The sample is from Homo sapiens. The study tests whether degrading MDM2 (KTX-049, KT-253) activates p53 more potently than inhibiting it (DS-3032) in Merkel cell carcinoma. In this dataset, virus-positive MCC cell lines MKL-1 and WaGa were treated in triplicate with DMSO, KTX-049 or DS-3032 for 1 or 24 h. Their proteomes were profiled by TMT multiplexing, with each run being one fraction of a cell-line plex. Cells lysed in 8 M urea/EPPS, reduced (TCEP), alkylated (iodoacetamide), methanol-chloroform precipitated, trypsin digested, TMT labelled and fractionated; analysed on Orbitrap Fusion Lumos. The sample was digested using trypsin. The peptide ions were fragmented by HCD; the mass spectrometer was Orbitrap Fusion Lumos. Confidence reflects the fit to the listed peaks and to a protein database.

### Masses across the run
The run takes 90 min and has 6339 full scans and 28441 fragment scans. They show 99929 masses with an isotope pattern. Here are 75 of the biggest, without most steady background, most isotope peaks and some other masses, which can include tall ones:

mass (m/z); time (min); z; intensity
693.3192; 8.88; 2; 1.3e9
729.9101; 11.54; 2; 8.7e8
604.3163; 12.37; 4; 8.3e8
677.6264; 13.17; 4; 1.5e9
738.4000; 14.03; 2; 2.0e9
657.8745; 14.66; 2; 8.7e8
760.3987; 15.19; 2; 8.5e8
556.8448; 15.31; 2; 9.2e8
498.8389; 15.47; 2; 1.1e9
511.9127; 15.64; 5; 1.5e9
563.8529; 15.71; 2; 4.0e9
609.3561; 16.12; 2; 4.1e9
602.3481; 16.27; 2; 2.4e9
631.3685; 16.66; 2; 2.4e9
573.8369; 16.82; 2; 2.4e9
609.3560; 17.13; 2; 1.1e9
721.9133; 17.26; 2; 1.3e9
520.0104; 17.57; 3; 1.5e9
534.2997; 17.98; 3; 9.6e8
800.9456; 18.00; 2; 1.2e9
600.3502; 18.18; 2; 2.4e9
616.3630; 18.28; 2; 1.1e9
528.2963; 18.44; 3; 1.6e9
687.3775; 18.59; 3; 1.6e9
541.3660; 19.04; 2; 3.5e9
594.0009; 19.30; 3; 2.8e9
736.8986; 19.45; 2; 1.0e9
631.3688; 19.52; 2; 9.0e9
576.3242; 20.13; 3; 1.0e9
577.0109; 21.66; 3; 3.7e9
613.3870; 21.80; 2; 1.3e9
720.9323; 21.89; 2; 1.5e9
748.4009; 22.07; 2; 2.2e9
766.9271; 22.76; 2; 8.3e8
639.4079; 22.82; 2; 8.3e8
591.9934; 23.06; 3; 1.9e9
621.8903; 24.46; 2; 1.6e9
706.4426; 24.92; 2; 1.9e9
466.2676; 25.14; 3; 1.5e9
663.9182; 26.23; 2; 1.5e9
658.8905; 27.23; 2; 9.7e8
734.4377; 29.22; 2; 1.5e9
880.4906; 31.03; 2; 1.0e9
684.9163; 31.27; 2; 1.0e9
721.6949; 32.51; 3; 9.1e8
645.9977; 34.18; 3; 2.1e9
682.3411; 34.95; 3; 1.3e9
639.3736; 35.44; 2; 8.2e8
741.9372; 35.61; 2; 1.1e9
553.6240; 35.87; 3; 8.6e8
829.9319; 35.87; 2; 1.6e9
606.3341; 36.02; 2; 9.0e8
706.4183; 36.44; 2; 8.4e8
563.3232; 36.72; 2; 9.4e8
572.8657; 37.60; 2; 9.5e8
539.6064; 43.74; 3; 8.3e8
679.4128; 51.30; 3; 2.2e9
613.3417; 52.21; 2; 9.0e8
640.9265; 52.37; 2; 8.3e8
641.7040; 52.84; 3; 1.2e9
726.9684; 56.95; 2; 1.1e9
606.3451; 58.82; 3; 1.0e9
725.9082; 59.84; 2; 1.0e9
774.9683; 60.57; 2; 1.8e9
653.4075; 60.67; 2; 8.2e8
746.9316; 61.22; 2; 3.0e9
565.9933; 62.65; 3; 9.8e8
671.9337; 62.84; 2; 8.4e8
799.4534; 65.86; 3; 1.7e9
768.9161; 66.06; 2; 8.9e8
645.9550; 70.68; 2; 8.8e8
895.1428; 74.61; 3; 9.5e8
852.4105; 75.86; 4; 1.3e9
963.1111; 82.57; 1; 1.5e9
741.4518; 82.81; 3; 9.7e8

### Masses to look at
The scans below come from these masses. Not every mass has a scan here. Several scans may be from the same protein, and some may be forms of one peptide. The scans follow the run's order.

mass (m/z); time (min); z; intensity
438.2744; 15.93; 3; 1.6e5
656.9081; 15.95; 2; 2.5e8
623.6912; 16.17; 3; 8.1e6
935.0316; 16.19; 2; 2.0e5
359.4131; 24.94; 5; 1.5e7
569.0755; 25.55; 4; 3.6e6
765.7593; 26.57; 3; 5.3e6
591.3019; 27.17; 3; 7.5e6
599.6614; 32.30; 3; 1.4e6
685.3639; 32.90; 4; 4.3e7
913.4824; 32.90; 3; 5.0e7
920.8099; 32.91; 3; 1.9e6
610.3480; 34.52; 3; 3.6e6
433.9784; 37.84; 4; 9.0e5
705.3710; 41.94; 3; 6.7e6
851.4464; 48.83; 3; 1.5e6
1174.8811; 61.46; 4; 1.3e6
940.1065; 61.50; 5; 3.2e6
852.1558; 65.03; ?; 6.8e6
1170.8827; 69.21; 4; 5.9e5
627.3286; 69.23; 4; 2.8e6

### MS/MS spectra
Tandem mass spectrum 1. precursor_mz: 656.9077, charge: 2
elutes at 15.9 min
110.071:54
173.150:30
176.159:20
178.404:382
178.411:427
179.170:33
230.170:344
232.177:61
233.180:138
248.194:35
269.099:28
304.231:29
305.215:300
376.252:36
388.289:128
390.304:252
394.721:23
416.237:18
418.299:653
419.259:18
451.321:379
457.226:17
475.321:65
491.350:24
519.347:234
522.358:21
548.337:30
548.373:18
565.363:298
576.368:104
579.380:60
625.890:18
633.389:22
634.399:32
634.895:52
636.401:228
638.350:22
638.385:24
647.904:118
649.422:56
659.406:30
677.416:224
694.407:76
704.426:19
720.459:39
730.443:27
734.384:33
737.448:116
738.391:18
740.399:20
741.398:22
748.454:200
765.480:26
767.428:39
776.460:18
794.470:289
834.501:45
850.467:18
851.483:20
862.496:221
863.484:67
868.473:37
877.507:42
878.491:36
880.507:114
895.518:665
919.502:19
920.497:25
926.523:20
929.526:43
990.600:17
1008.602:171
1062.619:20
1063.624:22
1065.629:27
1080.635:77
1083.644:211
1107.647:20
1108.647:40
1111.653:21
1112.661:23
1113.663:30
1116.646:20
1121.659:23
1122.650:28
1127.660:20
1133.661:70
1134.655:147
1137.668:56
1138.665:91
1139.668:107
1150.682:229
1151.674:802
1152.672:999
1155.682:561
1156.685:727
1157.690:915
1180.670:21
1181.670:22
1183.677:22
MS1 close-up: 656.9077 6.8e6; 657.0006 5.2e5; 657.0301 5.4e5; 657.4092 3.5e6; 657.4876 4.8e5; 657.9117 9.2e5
Ranked matches:
- [+304.2071]-LTGTANK[+304.2071] (prob. 99%)
Interpreted peaks:
y6 895.518
b1 418.299
y1 451.321
cleaved tag 305.215
y2 565.363
y5 794.470
a1 390.304
b2 519.347
y3 636.401
b4 677.416
b6 862.496
b5 748.454
precursor-H2O(2+) 647.904
y4 737.448
b3 576.368
a4 649.422
a6 834.501
y6-H2O 877.507
a5 720.459
y6-NH3 878.491
y2-NH3 548.337
b4-H2O 659.406
b5-H2O 730.443
a2 491.350
y5-H2O 776.460
a3 548.373

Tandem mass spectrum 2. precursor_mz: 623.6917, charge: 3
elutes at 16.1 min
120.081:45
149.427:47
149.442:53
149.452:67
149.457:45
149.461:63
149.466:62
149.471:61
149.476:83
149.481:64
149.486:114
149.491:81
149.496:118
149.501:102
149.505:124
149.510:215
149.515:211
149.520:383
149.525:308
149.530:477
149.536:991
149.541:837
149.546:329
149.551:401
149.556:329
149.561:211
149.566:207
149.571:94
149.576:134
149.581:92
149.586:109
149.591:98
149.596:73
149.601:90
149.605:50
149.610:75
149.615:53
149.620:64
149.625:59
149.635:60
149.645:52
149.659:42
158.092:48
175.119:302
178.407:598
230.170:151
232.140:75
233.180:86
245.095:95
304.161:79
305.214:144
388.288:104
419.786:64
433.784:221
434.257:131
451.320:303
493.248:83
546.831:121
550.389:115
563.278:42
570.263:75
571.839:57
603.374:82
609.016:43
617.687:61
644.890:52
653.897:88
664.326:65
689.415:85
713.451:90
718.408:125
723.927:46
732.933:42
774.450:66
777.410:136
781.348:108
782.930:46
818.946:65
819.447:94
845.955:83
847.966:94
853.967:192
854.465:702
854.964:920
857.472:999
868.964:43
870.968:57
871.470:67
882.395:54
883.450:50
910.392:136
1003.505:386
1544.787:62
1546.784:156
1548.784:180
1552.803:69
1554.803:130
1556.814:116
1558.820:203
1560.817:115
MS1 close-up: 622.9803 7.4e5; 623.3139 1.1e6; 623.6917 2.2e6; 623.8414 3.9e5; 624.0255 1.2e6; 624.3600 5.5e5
Ranked matches:
- [+304.2071]-EK[+304.2071]PELTASTER (prob. 90%)
Interpreted peaks:
y9 1003.505
y1 175.119
b2(2+) 433.784
cleaved tag 305.214
y7 777.410
b1 434.257
y10(2+) 718.408
b4(2+) 546.831
b6(2+) 653.897
b7(2+) 689.415
y9-H2O(2+) 493.248
b5(2+) 603.374
y2 304.161
b9-H2O(2+) 774.450
y6 664.326
precursor-H2O(3+) 617.687
b6-H2O(2+) 644.890
y1-NH3 158.092
b8-H2O(2+) 723.927
y5 563.278
b8(2+) 732.933

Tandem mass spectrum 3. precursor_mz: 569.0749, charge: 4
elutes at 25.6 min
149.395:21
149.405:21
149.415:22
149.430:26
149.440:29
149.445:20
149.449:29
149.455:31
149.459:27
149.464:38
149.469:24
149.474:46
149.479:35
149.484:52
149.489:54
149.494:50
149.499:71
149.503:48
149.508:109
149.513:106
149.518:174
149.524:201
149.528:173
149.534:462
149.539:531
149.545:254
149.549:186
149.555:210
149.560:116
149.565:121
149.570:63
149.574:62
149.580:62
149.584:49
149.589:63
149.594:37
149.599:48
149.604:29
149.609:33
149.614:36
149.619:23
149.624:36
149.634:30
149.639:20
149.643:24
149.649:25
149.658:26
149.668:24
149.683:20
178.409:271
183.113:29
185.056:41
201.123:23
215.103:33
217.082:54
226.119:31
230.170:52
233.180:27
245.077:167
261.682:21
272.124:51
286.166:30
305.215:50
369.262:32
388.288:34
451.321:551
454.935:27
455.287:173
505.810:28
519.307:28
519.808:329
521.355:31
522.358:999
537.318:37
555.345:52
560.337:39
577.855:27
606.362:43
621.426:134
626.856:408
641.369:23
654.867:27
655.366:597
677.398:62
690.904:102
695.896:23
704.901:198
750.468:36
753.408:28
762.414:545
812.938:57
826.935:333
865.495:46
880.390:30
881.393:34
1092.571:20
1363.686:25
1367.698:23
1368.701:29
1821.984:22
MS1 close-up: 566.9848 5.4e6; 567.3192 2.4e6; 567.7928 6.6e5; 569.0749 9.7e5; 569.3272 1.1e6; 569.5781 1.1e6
Ranked matches:
- [+304.2071]-K[+304.2071]GDEVDGVDEVAK[+304.2071] (prob. 99%)
Interpreted peaks:
y2 522.358
b7(2+) 655.366
y1 451.321
b9(2+) 762.414
b6(2+) 626.856
b10(2+) 826.935
b4(2+) 519.808
b8(2+) 704.901
b3(2+) 455.287
DE internal 245.077
y3 621.426
DE-CO internal 217.082
VDG internal 272.124
cleaved tag 305.215
y5 865.495
b5-H2O(2+) 560.337
y4 750.468
VD internal 215.103
b1(2+) 369.262
b9-H2O(2+) 753.408
b8-H2O(2+) 695.896
y2(2+) 261.682

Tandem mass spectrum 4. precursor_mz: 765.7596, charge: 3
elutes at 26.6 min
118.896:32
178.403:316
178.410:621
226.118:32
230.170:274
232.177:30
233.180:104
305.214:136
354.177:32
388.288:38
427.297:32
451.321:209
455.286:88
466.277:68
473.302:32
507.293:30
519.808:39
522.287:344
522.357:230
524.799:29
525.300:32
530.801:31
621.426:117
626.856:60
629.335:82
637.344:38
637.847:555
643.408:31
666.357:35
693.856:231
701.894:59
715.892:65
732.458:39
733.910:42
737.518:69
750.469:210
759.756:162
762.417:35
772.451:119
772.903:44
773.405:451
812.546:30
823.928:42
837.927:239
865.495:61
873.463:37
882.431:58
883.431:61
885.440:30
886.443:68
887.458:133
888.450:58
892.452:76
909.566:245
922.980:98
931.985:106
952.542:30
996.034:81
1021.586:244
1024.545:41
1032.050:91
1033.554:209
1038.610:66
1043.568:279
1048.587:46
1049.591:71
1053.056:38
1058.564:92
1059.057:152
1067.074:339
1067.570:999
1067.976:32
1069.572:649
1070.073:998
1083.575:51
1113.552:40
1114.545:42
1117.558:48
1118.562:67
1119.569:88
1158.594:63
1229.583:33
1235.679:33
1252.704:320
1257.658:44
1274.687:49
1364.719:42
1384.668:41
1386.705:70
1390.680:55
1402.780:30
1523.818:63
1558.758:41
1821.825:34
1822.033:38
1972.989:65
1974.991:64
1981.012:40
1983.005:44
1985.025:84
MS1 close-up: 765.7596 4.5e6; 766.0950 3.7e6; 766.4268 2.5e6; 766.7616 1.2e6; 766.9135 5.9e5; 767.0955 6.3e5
Ranked matches: no reliable match

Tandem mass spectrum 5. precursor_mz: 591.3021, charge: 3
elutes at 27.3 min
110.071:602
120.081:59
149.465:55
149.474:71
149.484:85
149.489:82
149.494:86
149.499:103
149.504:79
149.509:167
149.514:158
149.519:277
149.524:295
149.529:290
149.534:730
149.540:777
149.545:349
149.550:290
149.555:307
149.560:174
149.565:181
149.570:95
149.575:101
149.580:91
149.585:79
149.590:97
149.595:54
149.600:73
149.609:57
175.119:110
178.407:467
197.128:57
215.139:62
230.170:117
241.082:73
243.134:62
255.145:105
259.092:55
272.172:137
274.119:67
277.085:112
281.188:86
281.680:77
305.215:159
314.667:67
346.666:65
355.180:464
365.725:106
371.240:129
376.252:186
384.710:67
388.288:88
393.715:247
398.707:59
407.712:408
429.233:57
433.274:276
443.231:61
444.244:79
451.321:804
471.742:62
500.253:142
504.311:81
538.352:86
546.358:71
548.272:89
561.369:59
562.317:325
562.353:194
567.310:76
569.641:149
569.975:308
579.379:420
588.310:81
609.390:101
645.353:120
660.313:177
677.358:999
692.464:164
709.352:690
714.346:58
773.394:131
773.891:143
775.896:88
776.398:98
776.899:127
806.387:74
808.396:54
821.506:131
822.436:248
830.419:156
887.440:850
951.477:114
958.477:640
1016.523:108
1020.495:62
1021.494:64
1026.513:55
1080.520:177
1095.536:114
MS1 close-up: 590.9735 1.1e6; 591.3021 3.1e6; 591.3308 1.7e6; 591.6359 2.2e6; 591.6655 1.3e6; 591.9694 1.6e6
Ranked matches:
- [+304.2071]-AWDHAGGLC[+57.0215]EVPR (prob. 99%)
Interpreted peaks:
b3 677.358
y8 887.440
y9 958.477
imm(H) 110.071
b4(2+) 407.712
b1 376.252
y5 660.313
cleaved tag 305.215
y7 830.419
b7(2+) 500.253
y2 272.172
y6 773.394
y3 371.240
y10 1095.536
y1 175.119
y2-NH3 255.145
y10(2+) 548.272
b6(2+) 471.742
b5(2+) 443.231
b4-H2O(2+) 398.707

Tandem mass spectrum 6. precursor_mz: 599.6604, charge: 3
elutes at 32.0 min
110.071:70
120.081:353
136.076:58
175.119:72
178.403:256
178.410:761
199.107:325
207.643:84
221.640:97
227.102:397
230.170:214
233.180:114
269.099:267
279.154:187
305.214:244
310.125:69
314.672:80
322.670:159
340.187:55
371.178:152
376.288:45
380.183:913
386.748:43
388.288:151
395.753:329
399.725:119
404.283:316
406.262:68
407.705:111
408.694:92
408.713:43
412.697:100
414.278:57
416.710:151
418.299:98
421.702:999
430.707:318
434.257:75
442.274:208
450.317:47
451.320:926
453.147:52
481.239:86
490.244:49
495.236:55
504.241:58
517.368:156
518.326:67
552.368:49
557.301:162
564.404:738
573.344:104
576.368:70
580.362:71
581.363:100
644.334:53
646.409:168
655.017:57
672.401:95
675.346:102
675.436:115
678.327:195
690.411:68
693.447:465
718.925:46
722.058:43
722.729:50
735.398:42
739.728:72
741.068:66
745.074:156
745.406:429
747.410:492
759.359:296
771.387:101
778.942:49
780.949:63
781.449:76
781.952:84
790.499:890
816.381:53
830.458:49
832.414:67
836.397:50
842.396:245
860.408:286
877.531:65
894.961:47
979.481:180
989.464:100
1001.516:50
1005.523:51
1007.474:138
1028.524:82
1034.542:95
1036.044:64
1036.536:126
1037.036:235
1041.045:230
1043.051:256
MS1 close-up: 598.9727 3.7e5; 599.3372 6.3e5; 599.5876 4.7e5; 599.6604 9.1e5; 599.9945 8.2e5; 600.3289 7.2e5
Ranked matches:
- [+304.2071]-HDSDTFPELK[+304.2071] (prob. 99%)
Interpreted peaks:
b5-H2O(2+) 421.702
y1 451.320
b4(2+) 380.183
y4 790.499
y2 564.404
y3 693.447
PE internal 227.102
imm(F) 120.081
y4(2+) 395.753
PE-CO internal 199.107
b5(2+) 430.707
b4 759.359
b5 860.408
b5-H2O 842.396
cleaved tag 305.214
b1 442.274
b2(2+) 279.154
a6 979.481
b2 557.301
b3(2+) 322.670
b4-H2O(2+) 371.178
b6 1007.474
y3-H2O 675.436
b6-H2O 989.464
b1(2+) 221.640
imm(H) 110.071
a5 832.414
b6(2+) 504.241
a1 414.278
b6-H2O(2+) 495.236
PEL internal 340.187
b3 644.334
y4-H2O(2+) 386.748

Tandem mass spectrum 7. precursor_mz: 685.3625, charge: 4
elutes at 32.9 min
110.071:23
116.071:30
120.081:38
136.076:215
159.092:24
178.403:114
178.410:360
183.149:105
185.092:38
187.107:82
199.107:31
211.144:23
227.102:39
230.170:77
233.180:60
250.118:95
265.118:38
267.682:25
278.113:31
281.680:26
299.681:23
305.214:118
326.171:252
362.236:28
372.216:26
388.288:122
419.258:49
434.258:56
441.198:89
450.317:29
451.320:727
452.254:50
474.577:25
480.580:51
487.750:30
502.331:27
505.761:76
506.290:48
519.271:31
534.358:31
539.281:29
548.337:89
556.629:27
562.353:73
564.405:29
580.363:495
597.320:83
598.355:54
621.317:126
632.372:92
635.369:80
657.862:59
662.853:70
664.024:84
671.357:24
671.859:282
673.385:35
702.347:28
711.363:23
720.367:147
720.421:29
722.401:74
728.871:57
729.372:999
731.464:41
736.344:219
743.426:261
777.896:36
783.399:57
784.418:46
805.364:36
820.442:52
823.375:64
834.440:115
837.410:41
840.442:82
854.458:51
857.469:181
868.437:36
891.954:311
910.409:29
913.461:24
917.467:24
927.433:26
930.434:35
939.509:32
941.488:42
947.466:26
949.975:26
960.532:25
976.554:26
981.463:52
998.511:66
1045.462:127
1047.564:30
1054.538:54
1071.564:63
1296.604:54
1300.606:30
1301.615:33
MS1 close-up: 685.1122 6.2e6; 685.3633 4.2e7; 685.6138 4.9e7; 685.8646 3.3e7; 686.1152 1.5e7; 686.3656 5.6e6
Ranked matches:
- [+304.2071]-GGSDDSSK[+304.2071]DPIDVNYEK[+304.2071] (prob. 99%)
Interpreted peaks:
b9(2+) 729.372
y1 451.320
y2 580.363
b12(2+) 891.954
b8(2+) 671.859
y3 743.426
DPI internal 326.171
b5 736.344
imm(Y) 136.076
y4 857.469
b9-H2O(2+) 720.367
b4 621.317
cleaved tag 305.214
b11(2+) 834.440
PI-CO internal 183.149
NY-CO internal 250.118
K[+304.2071]D internal 548.337
DPID internal 441.198
y4-NH3 840.442
SK[+304.2071]D internal 635.369
DSSK[+304.2071] internal 722.401
y2-H2O 562.353
b8-H2O(2+) 662.853
b14(2+) 998.511
b6 823.375
y6 1071.564
y6-NH3 1054.538
b2 419.258
b3 506.290
b13(2+) 941.488
b10(2+) 777.896
b6-H2O 805.364
y5-NH3 939.509
NY internal 278.113
PIDVN internal 539.281
b7 910.409
b1 362.236
PIDVNY internal 702.347
y2-H2O(2+) 281.680
y3(2+) 372.216
PI internal 211.144

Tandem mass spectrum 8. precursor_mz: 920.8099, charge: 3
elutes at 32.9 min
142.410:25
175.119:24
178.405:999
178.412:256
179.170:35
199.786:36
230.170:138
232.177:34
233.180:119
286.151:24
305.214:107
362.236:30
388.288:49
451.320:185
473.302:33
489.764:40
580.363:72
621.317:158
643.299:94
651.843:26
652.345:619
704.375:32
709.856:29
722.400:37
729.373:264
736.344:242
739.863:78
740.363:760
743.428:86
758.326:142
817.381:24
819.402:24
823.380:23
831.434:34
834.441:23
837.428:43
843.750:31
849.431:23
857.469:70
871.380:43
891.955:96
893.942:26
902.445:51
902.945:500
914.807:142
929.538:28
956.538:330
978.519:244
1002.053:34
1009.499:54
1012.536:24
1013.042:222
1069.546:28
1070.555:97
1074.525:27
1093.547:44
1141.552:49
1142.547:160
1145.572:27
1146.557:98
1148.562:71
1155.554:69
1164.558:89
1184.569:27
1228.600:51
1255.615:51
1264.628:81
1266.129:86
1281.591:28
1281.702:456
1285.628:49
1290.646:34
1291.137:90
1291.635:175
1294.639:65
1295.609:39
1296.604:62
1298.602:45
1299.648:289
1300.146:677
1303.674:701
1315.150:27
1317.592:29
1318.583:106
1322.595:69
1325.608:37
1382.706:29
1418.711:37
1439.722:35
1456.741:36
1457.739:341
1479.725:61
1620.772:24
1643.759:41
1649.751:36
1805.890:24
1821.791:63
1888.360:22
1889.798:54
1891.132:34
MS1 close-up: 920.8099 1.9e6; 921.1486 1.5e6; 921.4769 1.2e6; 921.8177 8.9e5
Compared with scan 7, the neutral mass is about 21.99 Da heavier. Shared peaks include scan 7's b5, b6, b9(2+), b11(2+), y1, y2, y3 and y4. Moved by the same mass, divided by the ion's charge: scan 7's b12(2+) to 902.945, b14(2+) to 1009.499, y6 to 1093.547.
Ranked matches:
- [+304.2071]-GGSDDSSK[+304.2071]DPIDVNYEK[+304.2071], carrying a sodium ion in place of a proton (+21.982 Da) at an undetermined site (prob. 90%)
Interpreted peaks:
y8 1303.674
y8(2+) 652.345
b12(2+) 902.945
b9 1457.739
y5 956.538
b9(2+) 729.373
b5 736.344
y12(2+) 1013.042
y1 451.320
b4 621.317
precursor-H2O(3+) 914.807
cleaved tag 305.214
b16-H2O(2+) 1146.557
y13(2+) 1070.555
y3 743.428
y2 580.363
y4 857.469
b16(2+) 1155.554
b14(2+) 1009.499
y6 1093.547
y9 1418.711
DSSK[+304.2071] internal 722.400
b9-H2O 1439.722
b1 362.236
y9(2+) 709.856
b12-H2O(2+) 893.942
b6 823.380
b11(2+) 834.441

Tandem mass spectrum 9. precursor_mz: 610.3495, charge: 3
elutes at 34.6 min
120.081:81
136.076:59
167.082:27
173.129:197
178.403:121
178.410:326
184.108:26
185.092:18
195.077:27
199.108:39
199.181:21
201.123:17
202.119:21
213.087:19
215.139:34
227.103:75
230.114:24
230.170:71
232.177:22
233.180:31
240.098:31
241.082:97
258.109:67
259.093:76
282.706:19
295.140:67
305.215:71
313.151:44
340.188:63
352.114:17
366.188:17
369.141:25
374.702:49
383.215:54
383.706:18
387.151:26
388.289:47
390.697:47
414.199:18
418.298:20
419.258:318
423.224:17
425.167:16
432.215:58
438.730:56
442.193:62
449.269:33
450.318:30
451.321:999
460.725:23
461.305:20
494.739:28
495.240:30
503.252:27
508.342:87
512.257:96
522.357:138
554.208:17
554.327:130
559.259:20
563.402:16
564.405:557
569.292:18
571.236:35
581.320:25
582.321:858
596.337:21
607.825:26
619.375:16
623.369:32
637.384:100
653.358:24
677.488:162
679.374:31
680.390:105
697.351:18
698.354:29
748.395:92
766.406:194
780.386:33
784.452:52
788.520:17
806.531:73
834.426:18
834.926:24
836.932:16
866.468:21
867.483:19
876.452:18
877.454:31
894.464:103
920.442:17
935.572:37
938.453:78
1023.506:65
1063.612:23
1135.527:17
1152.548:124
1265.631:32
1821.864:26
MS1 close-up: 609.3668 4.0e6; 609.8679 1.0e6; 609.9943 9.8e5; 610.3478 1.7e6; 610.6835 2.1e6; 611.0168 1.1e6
Ranked matches:
- [+304.2071]-NYPSQEELIK[+304.2071] (prob. 99%)
Interpreted peaks:
y1 451.321
b2 582.321
y2 564.405
b1 419.258
b4 766.406
y3 677.488
a2 554.327
b7 1152.548
b5 894.464
EE-H2O internal 241.082
b4-H2O 748.395
EE internal 259.093
y4 806.531
cleaved tag 305.215
PSQ-H2O internal 295.140
QE internal 258.109
b6 1023.506
PSQE internal 442.193
imm(Y) 136.076
PSQ internal 313.151
y5 935.572
PSQEE internal 571.236
b8 1265.631
b3 679.374
QE-H2O internal 240.098
PS-H2O internal 167.082
QEE internal 387.151
QEE-H2O internal 369.141
QE-CO internal 230.114
a5 866.468
y2(2+) 282.706
b5-H2O 876.452
PS internal 185.092
y4-H2O 788.520
b7-NH3 1135.527

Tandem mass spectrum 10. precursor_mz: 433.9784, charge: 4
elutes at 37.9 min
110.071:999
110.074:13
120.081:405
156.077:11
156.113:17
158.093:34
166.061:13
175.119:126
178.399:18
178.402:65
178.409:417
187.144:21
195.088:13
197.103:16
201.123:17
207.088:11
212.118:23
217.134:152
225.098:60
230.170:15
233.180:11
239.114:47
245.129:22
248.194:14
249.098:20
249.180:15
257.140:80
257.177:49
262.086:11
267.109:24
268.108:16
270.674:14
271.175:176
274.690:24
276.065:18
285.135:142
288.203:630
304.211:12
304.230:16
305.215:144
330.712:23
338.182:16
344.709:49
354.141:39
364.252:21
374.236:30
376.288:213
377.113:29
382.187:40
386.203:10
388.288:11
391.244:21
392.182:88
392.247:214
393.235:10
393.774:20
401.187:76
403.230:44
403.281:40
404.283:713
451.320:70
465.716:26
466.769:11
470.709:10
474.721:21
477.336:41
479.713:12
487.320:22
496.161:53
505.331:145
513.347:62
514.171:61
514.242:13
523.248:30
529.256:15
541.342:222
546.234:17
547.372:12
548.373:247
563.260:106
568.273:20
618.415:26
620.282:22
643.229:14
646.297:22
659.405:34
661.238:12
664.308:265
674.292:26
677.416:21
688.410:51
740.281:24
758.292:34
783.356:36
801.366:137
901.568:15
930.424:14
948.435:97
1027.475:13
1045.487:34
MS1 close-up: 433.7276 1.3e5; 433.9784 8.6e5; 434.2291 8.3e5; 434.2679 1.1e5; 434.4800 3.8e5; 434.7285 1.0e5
Ranked matches:
- [+304.2071]-VHFPFHTC[+57.0215]DLR (prob. 99%)
Interpreted peaks:
imm(H) 110.071
b1 404.283
y2 288.203
imm(F) 120.081
y5 664.308
b2 541.342
a1 376.288
b2(2+) 271.175
FP-CO internal 217.134
cleaved tag 305.215
HF internal 285.135
y6 801.366
y1 175.119
y4 563.260
y7 948.435
y6-H2O(2+) 392.182
HF-CO internal 257.140
y6(2+) 401.187
a2 513.347
HTC[+57.0215]D internal 514.171
b3 688.410
b3(2+) 344.709
HT internal 239.114
y3 403.230
HFP internal 382.187
y6-H2O 783.356
y8 1045.487
y1-NH3 158.093
PFHTC[+57.0215]D internal 758.292
y8(2+) 523.248
TC[+57.0215]D internal 377.113
y7-H2O(2+) 465.716
y5-H2O 646.297
FP internal 245.129
y7(2+) 474.721
C[+57.0215]D internal 276.065
y4-NH3 546.234
HFPF internal 529.256
y7-H2O 930.424
y8-H2O 1027.475
y8-H2O(2+) 514.242
TC[+57.0215] internal 262.086
b5(2+) 466.769
b4(2+) 393.235
y3-NH3 386.203

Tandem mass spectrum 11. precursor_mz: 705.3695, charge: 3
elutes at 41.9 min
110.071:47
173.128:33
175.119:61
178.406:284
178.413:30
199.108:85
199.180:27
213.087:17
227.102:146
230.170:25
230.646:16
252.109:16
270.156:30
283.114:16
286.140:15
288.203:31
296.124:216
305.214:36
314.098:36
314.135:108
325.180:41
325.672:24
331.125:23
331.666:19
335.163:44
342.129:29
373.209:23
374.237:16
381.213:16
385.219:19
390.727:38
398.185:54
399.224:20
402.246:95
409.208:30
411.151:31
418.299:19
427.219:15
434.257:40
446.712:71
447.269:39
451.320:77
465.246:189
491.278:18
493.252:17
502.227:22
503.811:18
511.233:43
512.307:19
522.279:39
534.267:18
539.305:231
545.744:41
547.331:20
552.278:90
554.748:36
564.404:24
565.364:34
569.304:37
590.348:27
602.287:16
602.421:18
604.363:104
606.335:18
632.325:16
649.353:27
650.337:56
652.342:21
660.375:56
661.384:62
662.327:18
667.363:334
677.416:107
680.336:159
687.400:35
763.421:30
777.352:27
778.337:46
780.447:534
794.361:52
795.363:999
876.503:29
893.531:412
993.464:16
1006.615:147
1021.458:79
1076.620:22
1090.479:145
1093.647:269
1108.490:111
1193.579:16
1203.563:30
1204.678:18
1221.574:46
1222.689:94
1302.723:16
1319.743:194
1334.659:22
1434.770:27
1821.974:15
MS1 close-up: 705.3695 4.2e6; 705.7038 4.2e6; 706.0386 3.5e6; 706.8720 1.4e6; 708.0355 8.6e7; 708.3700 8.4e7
Ranked matches:
- [+304.2071]-C[+57.0215]SQDPESLLLQHNLR (prob. 99%)
Interpreted peaks:
b4 795.363
y6 780.447
y7 893.531
y5 667.363
y9 1093.647
y4 539.305
PES-H2O internal 296.124
y11 1319.743
b1 465.246
b3 680.336
y8 1006.615
PE internal 227.102
b7-H2O 1090.479
b7 1108.490
PES internal 314.135
y3 402.246
y10 1222.689
b2 552.278
PE-CO internal 199.108
b6 1021.458
y1 175.119
y5-NH3 650.337
y11(2+) 660.375
imm(H) 110.071
b4-NH3 778.337
b8 1221.574
y7(2+) 447.269
y4-NH3 522.279
y6(2+) 390.727
cleaved tag 305.214
y2 288.203
y4(2+) 270.156
y6-NH3 763.421
b8-H2O 1203.563
y7-NH3 876.503
DPE internal 342.129
b4-H2O 777.352
y12 1434.770
y5-NH3(2+) 325.672
SQD internal 331.125
y9-NH3 1076.620
b9 1334.659
a3 652.342
y9(2+) 547.331
y3-NH3 385.219
y10-H2O 1204.678
b2-H2O 534.267
b3-H2O 662.327
y8(2+) 503.811
DP internal 213.087
LQHN internal 493.252
HN internal 252.109
a6 993.464
a8 1193.579
y11-NH3 1302.723
PESL internal 427.219

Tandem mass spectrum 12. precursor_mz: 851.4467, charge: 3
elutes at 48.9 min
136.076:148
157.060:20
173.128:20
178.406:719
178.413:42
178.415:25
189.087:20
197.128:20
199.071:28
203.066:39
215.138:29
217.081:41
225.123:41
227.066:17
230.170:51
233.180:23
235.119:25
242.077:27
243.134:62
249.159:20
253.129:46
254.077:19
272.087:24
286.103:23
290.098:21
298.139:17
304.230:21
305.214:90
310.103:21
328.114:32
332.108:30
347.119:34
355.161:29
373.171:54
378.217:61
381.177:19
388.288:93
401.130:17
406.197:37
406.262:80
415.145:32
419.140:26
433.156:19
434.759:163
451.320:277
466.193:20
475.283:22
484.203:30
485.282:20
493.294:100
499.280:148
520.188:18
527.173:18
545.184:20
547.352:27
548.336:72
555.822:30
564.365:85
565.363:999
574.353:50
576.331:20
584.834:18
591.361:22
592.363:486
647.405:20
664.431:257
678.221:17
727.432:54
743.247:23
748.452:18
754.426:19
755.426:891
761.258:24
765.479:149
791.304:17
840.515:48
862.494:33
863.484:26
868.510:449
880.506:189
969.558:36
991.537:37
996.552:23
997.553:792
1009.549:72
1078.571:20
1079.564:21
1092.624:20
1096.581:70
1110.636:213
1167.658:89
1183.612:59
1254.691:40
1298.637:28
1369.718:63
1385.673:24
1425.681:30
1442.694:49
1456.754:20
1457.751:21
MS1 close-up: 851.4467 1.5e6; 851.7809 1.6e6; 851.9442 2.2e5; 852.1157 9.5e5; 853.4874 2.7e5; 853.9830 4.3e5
Ranked matches:
- [+304.2071]-TSVYIELGSDSSEDTVNK[+304.2071] (prob. 99%)
Interpreted peaks:
y2 565.363
b4 755.426
b6 997.553
b3 592.363
b5 868.510
y1 451.320
y3 664.431
b7 1110.636
y5 880.506
y4 765.479
imm(Y) 136.076
b2 493.294
cleaved tag 305.214
b8 1167.658
a3 564.365
b1 406.262
y2-NH3 548.336
y6 1009.549
y7 1096.581
b10 1369.718
IE internal 243.134
y8 1183.612
a4 727.432
LGSD internal 373.171
b3-H2O 574.353
y11 1442.694
a5 840.515
SE internal 217.081
IE-H2O internal 225.123
b9 1254.691
SD internal 203.066
y6-H2O 991.537
YIE internal 406.197
a6 969.558
GSDS internal 347.119
y5-H2O 862.494
SED internal 332.108
IE-CO internal 215.138
y9 1298.637
SE-H2O internal 199.071
y2-H2O 547.352
y5-NH3 863.484
DSSE internal 419.140
y10 1385.673
SDS-H2O internal 272.087
b2-H2O 475.283
SDS internal 290.098
b11 M+1 1457.751
y7-NH3 1079.564
SE-CO internal 189.087
b7-H2O 1092.624
b11 1456.754
y3-NH3 647.405
y7-H2O 1078.571
SEDT internal 433.156
y4-NH3 748.452

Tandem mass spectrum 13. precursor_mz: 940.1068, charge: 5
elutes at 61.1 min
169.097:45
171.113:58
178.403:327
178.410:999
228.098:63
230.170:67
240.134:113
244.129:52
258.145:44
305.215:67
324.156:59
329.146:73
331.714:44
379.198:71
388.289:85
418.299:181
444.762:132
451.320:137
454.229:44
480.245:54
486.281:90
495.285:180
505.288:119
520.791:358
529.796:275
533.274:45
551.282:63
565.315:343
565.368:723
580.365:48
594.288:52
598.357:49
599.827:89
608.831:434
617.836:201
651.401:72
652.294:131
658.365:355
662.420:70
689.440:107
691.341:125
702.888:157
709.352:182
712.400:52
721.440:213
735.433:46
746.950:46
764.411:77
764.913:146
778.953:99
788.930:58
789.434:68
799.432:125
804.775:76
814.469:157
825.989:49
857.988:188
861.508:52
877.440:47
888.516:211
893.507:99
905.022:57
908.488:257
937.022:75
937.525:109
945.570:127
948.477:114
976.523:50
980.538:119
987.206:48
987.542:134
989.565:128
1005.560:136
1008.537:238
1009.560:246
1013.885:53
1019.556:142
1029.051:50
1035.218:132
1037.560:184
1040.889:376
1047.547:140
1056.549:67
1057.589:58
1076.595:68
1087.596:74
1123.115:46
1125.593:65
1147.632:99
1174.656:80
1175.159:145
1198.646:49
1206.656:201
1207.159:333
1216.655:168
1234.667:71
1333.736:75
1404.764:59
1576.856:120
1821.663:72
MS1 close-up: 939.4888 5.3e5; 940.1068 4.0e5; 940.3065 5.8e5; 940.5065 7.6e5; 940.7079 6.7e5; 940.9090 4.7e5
Ranked matches:
- [+304.2071]-IFPPETSASVAATPPPSTASAPAAVNSSASADK[+304.2071]PLSNM[+15.9949]K[+304.2071] (prob. 99%)
Interpreted peaks:
b2 565.368
y26(3+) 1040.889
y18(2+) M+1 1207.159
y6 1009.560
y25(3+) 1008.537
y7(2+) 721.440
b5 888.516
y18(2+) 1206.656
y10(2+) 857.988
y14(2+) 1037.560
b1 418.299
b9-H2O 1216.655
y9(2+) 814.469
y18-CH4SO(2+) M+1 1175.159
y1 451.320
y14-CH4SO(2+) 1005.560
b6 989.565
y6-CH4SO 945.570
y4 799.432
b13 1576.856
y6(2+) 505.288
y13(2+) 980.538
APA internal 240.134
y12(2+) M+1 937.525
y7-CH4SO(2+) 689.440
y11(2+) 893.507
y8(2+) 778.953
b8 1147.632
y18-CH4SO(2+) 1174.656
y18(3+) 804.775
y12(2+) 937.022
b10 1333.736
PPPS internal 379.198
b9 1234.667
b3 662.420
b7 1076.595
cleaved tag 305.215
PPPSTA internal 551.282
PPE internal 324.156
b11 1404.764
y12-CH4SO(2+) 905.022
PPPST internal 480.245
y3 712.400
y11-CH4SO(2+) 861.508
AAT internal 244.129
y14-NH3(2+) 1029.051
y10-CH4SO(2+) 825.989
y2 598.357
y8-CH4SO(2+) 746.950
y4-CH4SO 735.433
PPSTA internal 454.229
ASV internal 258.145

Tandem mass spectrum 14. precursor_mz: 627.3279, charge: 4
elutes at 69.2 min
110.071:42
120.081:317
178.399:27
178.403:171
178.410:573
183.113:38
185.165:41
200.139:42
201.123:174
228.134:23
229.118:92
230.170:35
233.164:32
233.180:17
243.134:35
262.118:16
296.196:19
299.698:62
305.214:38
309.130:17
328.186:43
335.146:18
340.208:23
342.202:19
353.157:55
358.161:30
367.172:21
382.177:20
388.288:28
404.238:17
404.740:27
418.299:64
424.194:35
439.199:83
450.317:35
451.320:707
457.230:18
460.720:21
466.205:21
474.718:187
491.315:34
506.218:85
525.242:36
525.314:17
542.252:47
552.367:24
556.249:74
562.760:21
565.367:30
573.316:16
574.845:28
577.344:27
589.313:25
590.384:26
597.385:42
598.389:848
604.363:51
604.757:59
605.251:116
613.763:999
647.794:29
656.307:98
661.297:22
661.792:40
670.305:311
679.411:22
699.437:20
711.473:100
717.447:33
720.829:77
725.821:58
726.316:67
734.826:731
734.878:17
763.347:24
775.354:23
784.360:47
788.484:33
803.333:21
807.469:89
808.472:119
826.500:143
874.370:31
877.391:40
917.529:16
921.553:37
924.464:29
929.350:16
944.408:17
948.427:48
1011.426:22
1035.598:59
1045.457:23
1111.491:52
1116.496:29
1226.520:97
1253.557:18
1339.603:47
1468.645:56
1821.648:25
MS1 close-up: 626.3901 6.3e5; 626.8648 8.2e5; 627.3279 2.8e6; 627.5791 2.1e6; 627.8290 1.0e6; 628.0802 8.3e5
Ranked matches:
- NTHATTHNAYDLEVIDIFK[+304.2071] (prob. 99%)
Interpreted peaks:
b11(2+) 613.763
y2 598.389
b13(2+) 734.826
y1 451.320
imm(F) 120.081
b12(2+) 670.305
b9(2+) 474.718
DL-CO internal 201.123
y4 826.500
b11-NH3(2+) 605.251
y3 711.473
b11 1226.520
DL internal 229.118
b8(2+) 439.199
b10(2+) 556.249
b13-NH3(2+) 726.316
y2(2+) 299.698
b11-H2O(2+) 604.757
b13-H2O(2+) 725.821
b13 1468.645
b3 353.157
b10 1111.491
b9 948.427
b14(2+) 784.360
b12 1339.603
VID internal 328.186
imm(H) 110.071
b12-NH3(2+) 661.792
b8 877.391
cleaved tag 305.214
b5 525.242
b4 424.194
LE internal 243.134
DLE internal 358.161
b7 763.347
b14-H2O(2+) 775.354
b12-H2O(2+) 661.297
b9-NH3(2+) 466.205
b7(2+) 382.177
LEV internal 342.202
DLEV internal 457.230
b3-H2O 335.146

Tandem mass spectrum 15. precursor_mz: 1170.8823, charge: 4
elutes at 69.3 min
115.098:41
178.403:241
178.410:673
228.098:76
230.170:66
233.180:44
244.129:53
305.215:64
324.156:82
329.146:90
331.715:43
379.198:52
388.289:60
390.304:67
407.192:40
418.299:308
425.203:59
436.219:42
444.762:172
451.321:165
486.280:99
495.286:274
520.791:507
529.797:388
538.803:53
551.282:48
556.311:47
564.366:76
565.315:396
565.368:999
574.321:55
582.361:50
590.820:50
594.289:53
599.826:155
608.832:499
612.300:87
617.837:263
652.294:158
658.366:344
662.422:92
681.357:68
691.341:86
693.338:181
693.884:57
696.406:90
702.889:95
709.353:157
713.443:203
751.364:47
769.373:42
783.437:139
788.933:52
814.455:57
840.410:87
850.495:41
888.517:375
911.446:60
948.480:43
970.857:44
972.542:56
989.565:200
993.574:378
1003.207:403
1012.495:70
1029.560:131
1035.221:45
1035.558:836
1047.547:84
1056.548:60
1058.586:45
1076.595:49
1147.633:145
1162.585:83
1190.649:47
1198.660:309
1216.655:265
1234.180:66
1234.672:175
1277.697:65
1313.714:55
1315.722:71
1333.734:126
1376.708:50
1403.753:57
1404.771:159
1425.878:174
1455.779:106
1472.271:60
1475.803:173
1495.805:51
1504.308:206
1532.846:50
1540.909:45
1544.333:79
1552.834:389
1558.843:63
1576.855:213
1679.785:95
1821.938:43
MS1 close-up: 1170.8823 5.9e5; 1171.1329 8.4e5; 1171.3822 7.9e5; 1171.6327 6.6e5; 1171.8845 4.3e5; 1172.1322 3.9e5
Relative to scan 13, the neutral mass is about 16.00 Da lighter. Shared peaks include scan 13's b6, b7, b8, b9, b10, b11, b13 and y1. Shifted by that mass, divided by the ion's charge: scan 13's y2 to 582.361, y3 to 696.406, y4 to 783.437, y6 to 993.574, y7(2+) to 713.443.
Ranked matches:
- [+304.2071]-IFPPETSASVAATPPPSTASAPAAVNSSASADK[+304.2071]PLSNMK[+304.2071] (prob. 99%)
Interpreted peaks:
b2 565.368
y26(3+) 1035.558
y25(3+) 1003.207
y26(2+) 1552.834
y6 993.574
b5 888.517
y18(2+) 1198.660
b1 418.299
b9-H2O 1216.655
b13 1576.855
y25(2+) 1504.308
y7(2+) 713.443
b6 989.565
b9 1234.672
y7 1425.878
b12 1475.803
y1 451.321
b11 1404.771
b8 1147.633
y4 783.437
y14(2+) 1029.560
b10 1333.734
y24(2+) 1455.779
b3 662.422
y3 696.406
PPE internal 324.156
y26-NH3(2+) 1544.333
b10-H2O 1315.722
a1 390.304
y19(2+) 1234.180
y20(2+) 1277.697
cleaved tag 305.215
b13-H2O 1558.843
PPET internal 425.203
y13(2+) 972.542
AAT internal 244.129
PPPS internal 379.198
y25-NH3(2+) 1495.805
y2 582.361
b7 1076.595
PPPSTA internal 551.282
y8 1540.909
b7-H2O 1058.586
y24(3+) 970.857

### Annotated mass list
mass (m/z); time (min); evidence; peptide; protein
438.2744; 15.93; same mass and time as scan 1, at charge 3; [+304.2071]-LTGTANK[+304.2071]; PARP1
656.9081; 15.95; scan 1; [+304.2071]-LTGTANK[+304.2071]; PARP1
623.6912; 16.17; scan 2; [+304.2071]-EK[+304.2071]PELTASTER; BRCA1
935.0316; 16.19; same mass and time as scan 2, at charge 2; [+304.2071]-EK[+304.2071]PELTASTER; BRCA1
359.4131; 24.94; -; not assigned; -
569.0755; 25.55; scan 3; [+304.2071]-K[+304.2071]GDEVDGVDEVAK[+304.2071]; PARP1
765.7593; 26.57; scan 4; not assigned; -
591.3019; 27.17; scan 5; [+304.2071]-AWDHAGGLC[+57.0215]EVPR; CLEC18A (or a close relative)
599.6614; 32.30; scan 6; [+304.2071]-HDSDTFPELK[+304.2071]; BRCA1
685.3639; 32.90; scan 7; [+304.2071]-GGSDDSSK[+304.2071]DPIDVNYEK[+304.2071]; PARP1
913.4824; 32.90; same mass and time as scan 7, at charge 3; [+304.2071]-GGSDDSSK[+304.2071]DPIDVNYEK[+304.2071]; PARP1
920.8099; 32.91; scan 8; [+304.2071]-GGSDDSSK[+304.2071]DPIDVNYEK[+304.2071] with a sodium ion in place of a proton (+21.982 Da); the site is not settled; PARP1
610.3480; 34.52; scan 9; [+304.2071]-NYPSQEELIK[+304.2071]; BRCA1
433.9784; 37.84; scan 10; [+304.2071]-VHFPFHTC[+57.0215]DLR; CLEC18A (or a close relative)
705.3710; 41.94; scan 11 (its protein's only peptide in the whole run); [+304.2071]-C[+57.0215]SQDPESLLLQHNLR; STAT2 (rests on one peptide)
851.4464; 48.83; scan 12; [+304.2071]-TSVYIELGSDSSEDTVNK[+304.2071]; BRCA1
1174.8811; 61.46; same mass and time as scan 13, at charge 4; [+304.2071]-IFPPETSASVAATPPPSTASAPAAVNSSASADK[+304.2071]PLSNM[+15.9949]K[+304.2071]; PARP1
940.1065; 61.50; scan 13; [+304.2071]-IFPPETSASVAATPPPSTASAPAAVNSSASADK[+304.2071]PLSNM[+15.9949]K[+304.2071]; PARP1
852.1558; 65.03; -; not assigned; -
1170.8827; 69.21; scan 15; [+304.2071]-IFPPETSASVAATPPPSTASAPAAVNSSASADK[+304.2071]PLSNMK[+304.2071]; PARP1
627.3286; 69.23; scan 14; NTHATTHNAYDLEVIDIFK[+304.2071]; PARP1

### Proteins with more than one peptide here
- Scans 1, 3, 7, 8, 13, 14 and 15: 5 peptides of Poly [ADP-ribose] polymerase 1 (PARP1, P09874). These scans cover residues 209-221, 356-394, 419-425, 780-796 and 820-838 of its 1014 residues.
- Scans 2, 6, 9 and 12: 4 peptides of Breast cancer type 1 susceptibility protein (BRCA1, P38398). These scans cover residues 176-193, 692-701, 1521-1530 and 1635-1645 of its 1863 residues.
- Scans 5 and 10: 2 peptides of C-type lectin domain family 18 member A (CLEC18A, A5D8T8). These scans cover residues 217-229 and 295-305 of its 446 residues. Each could also come from a close relative.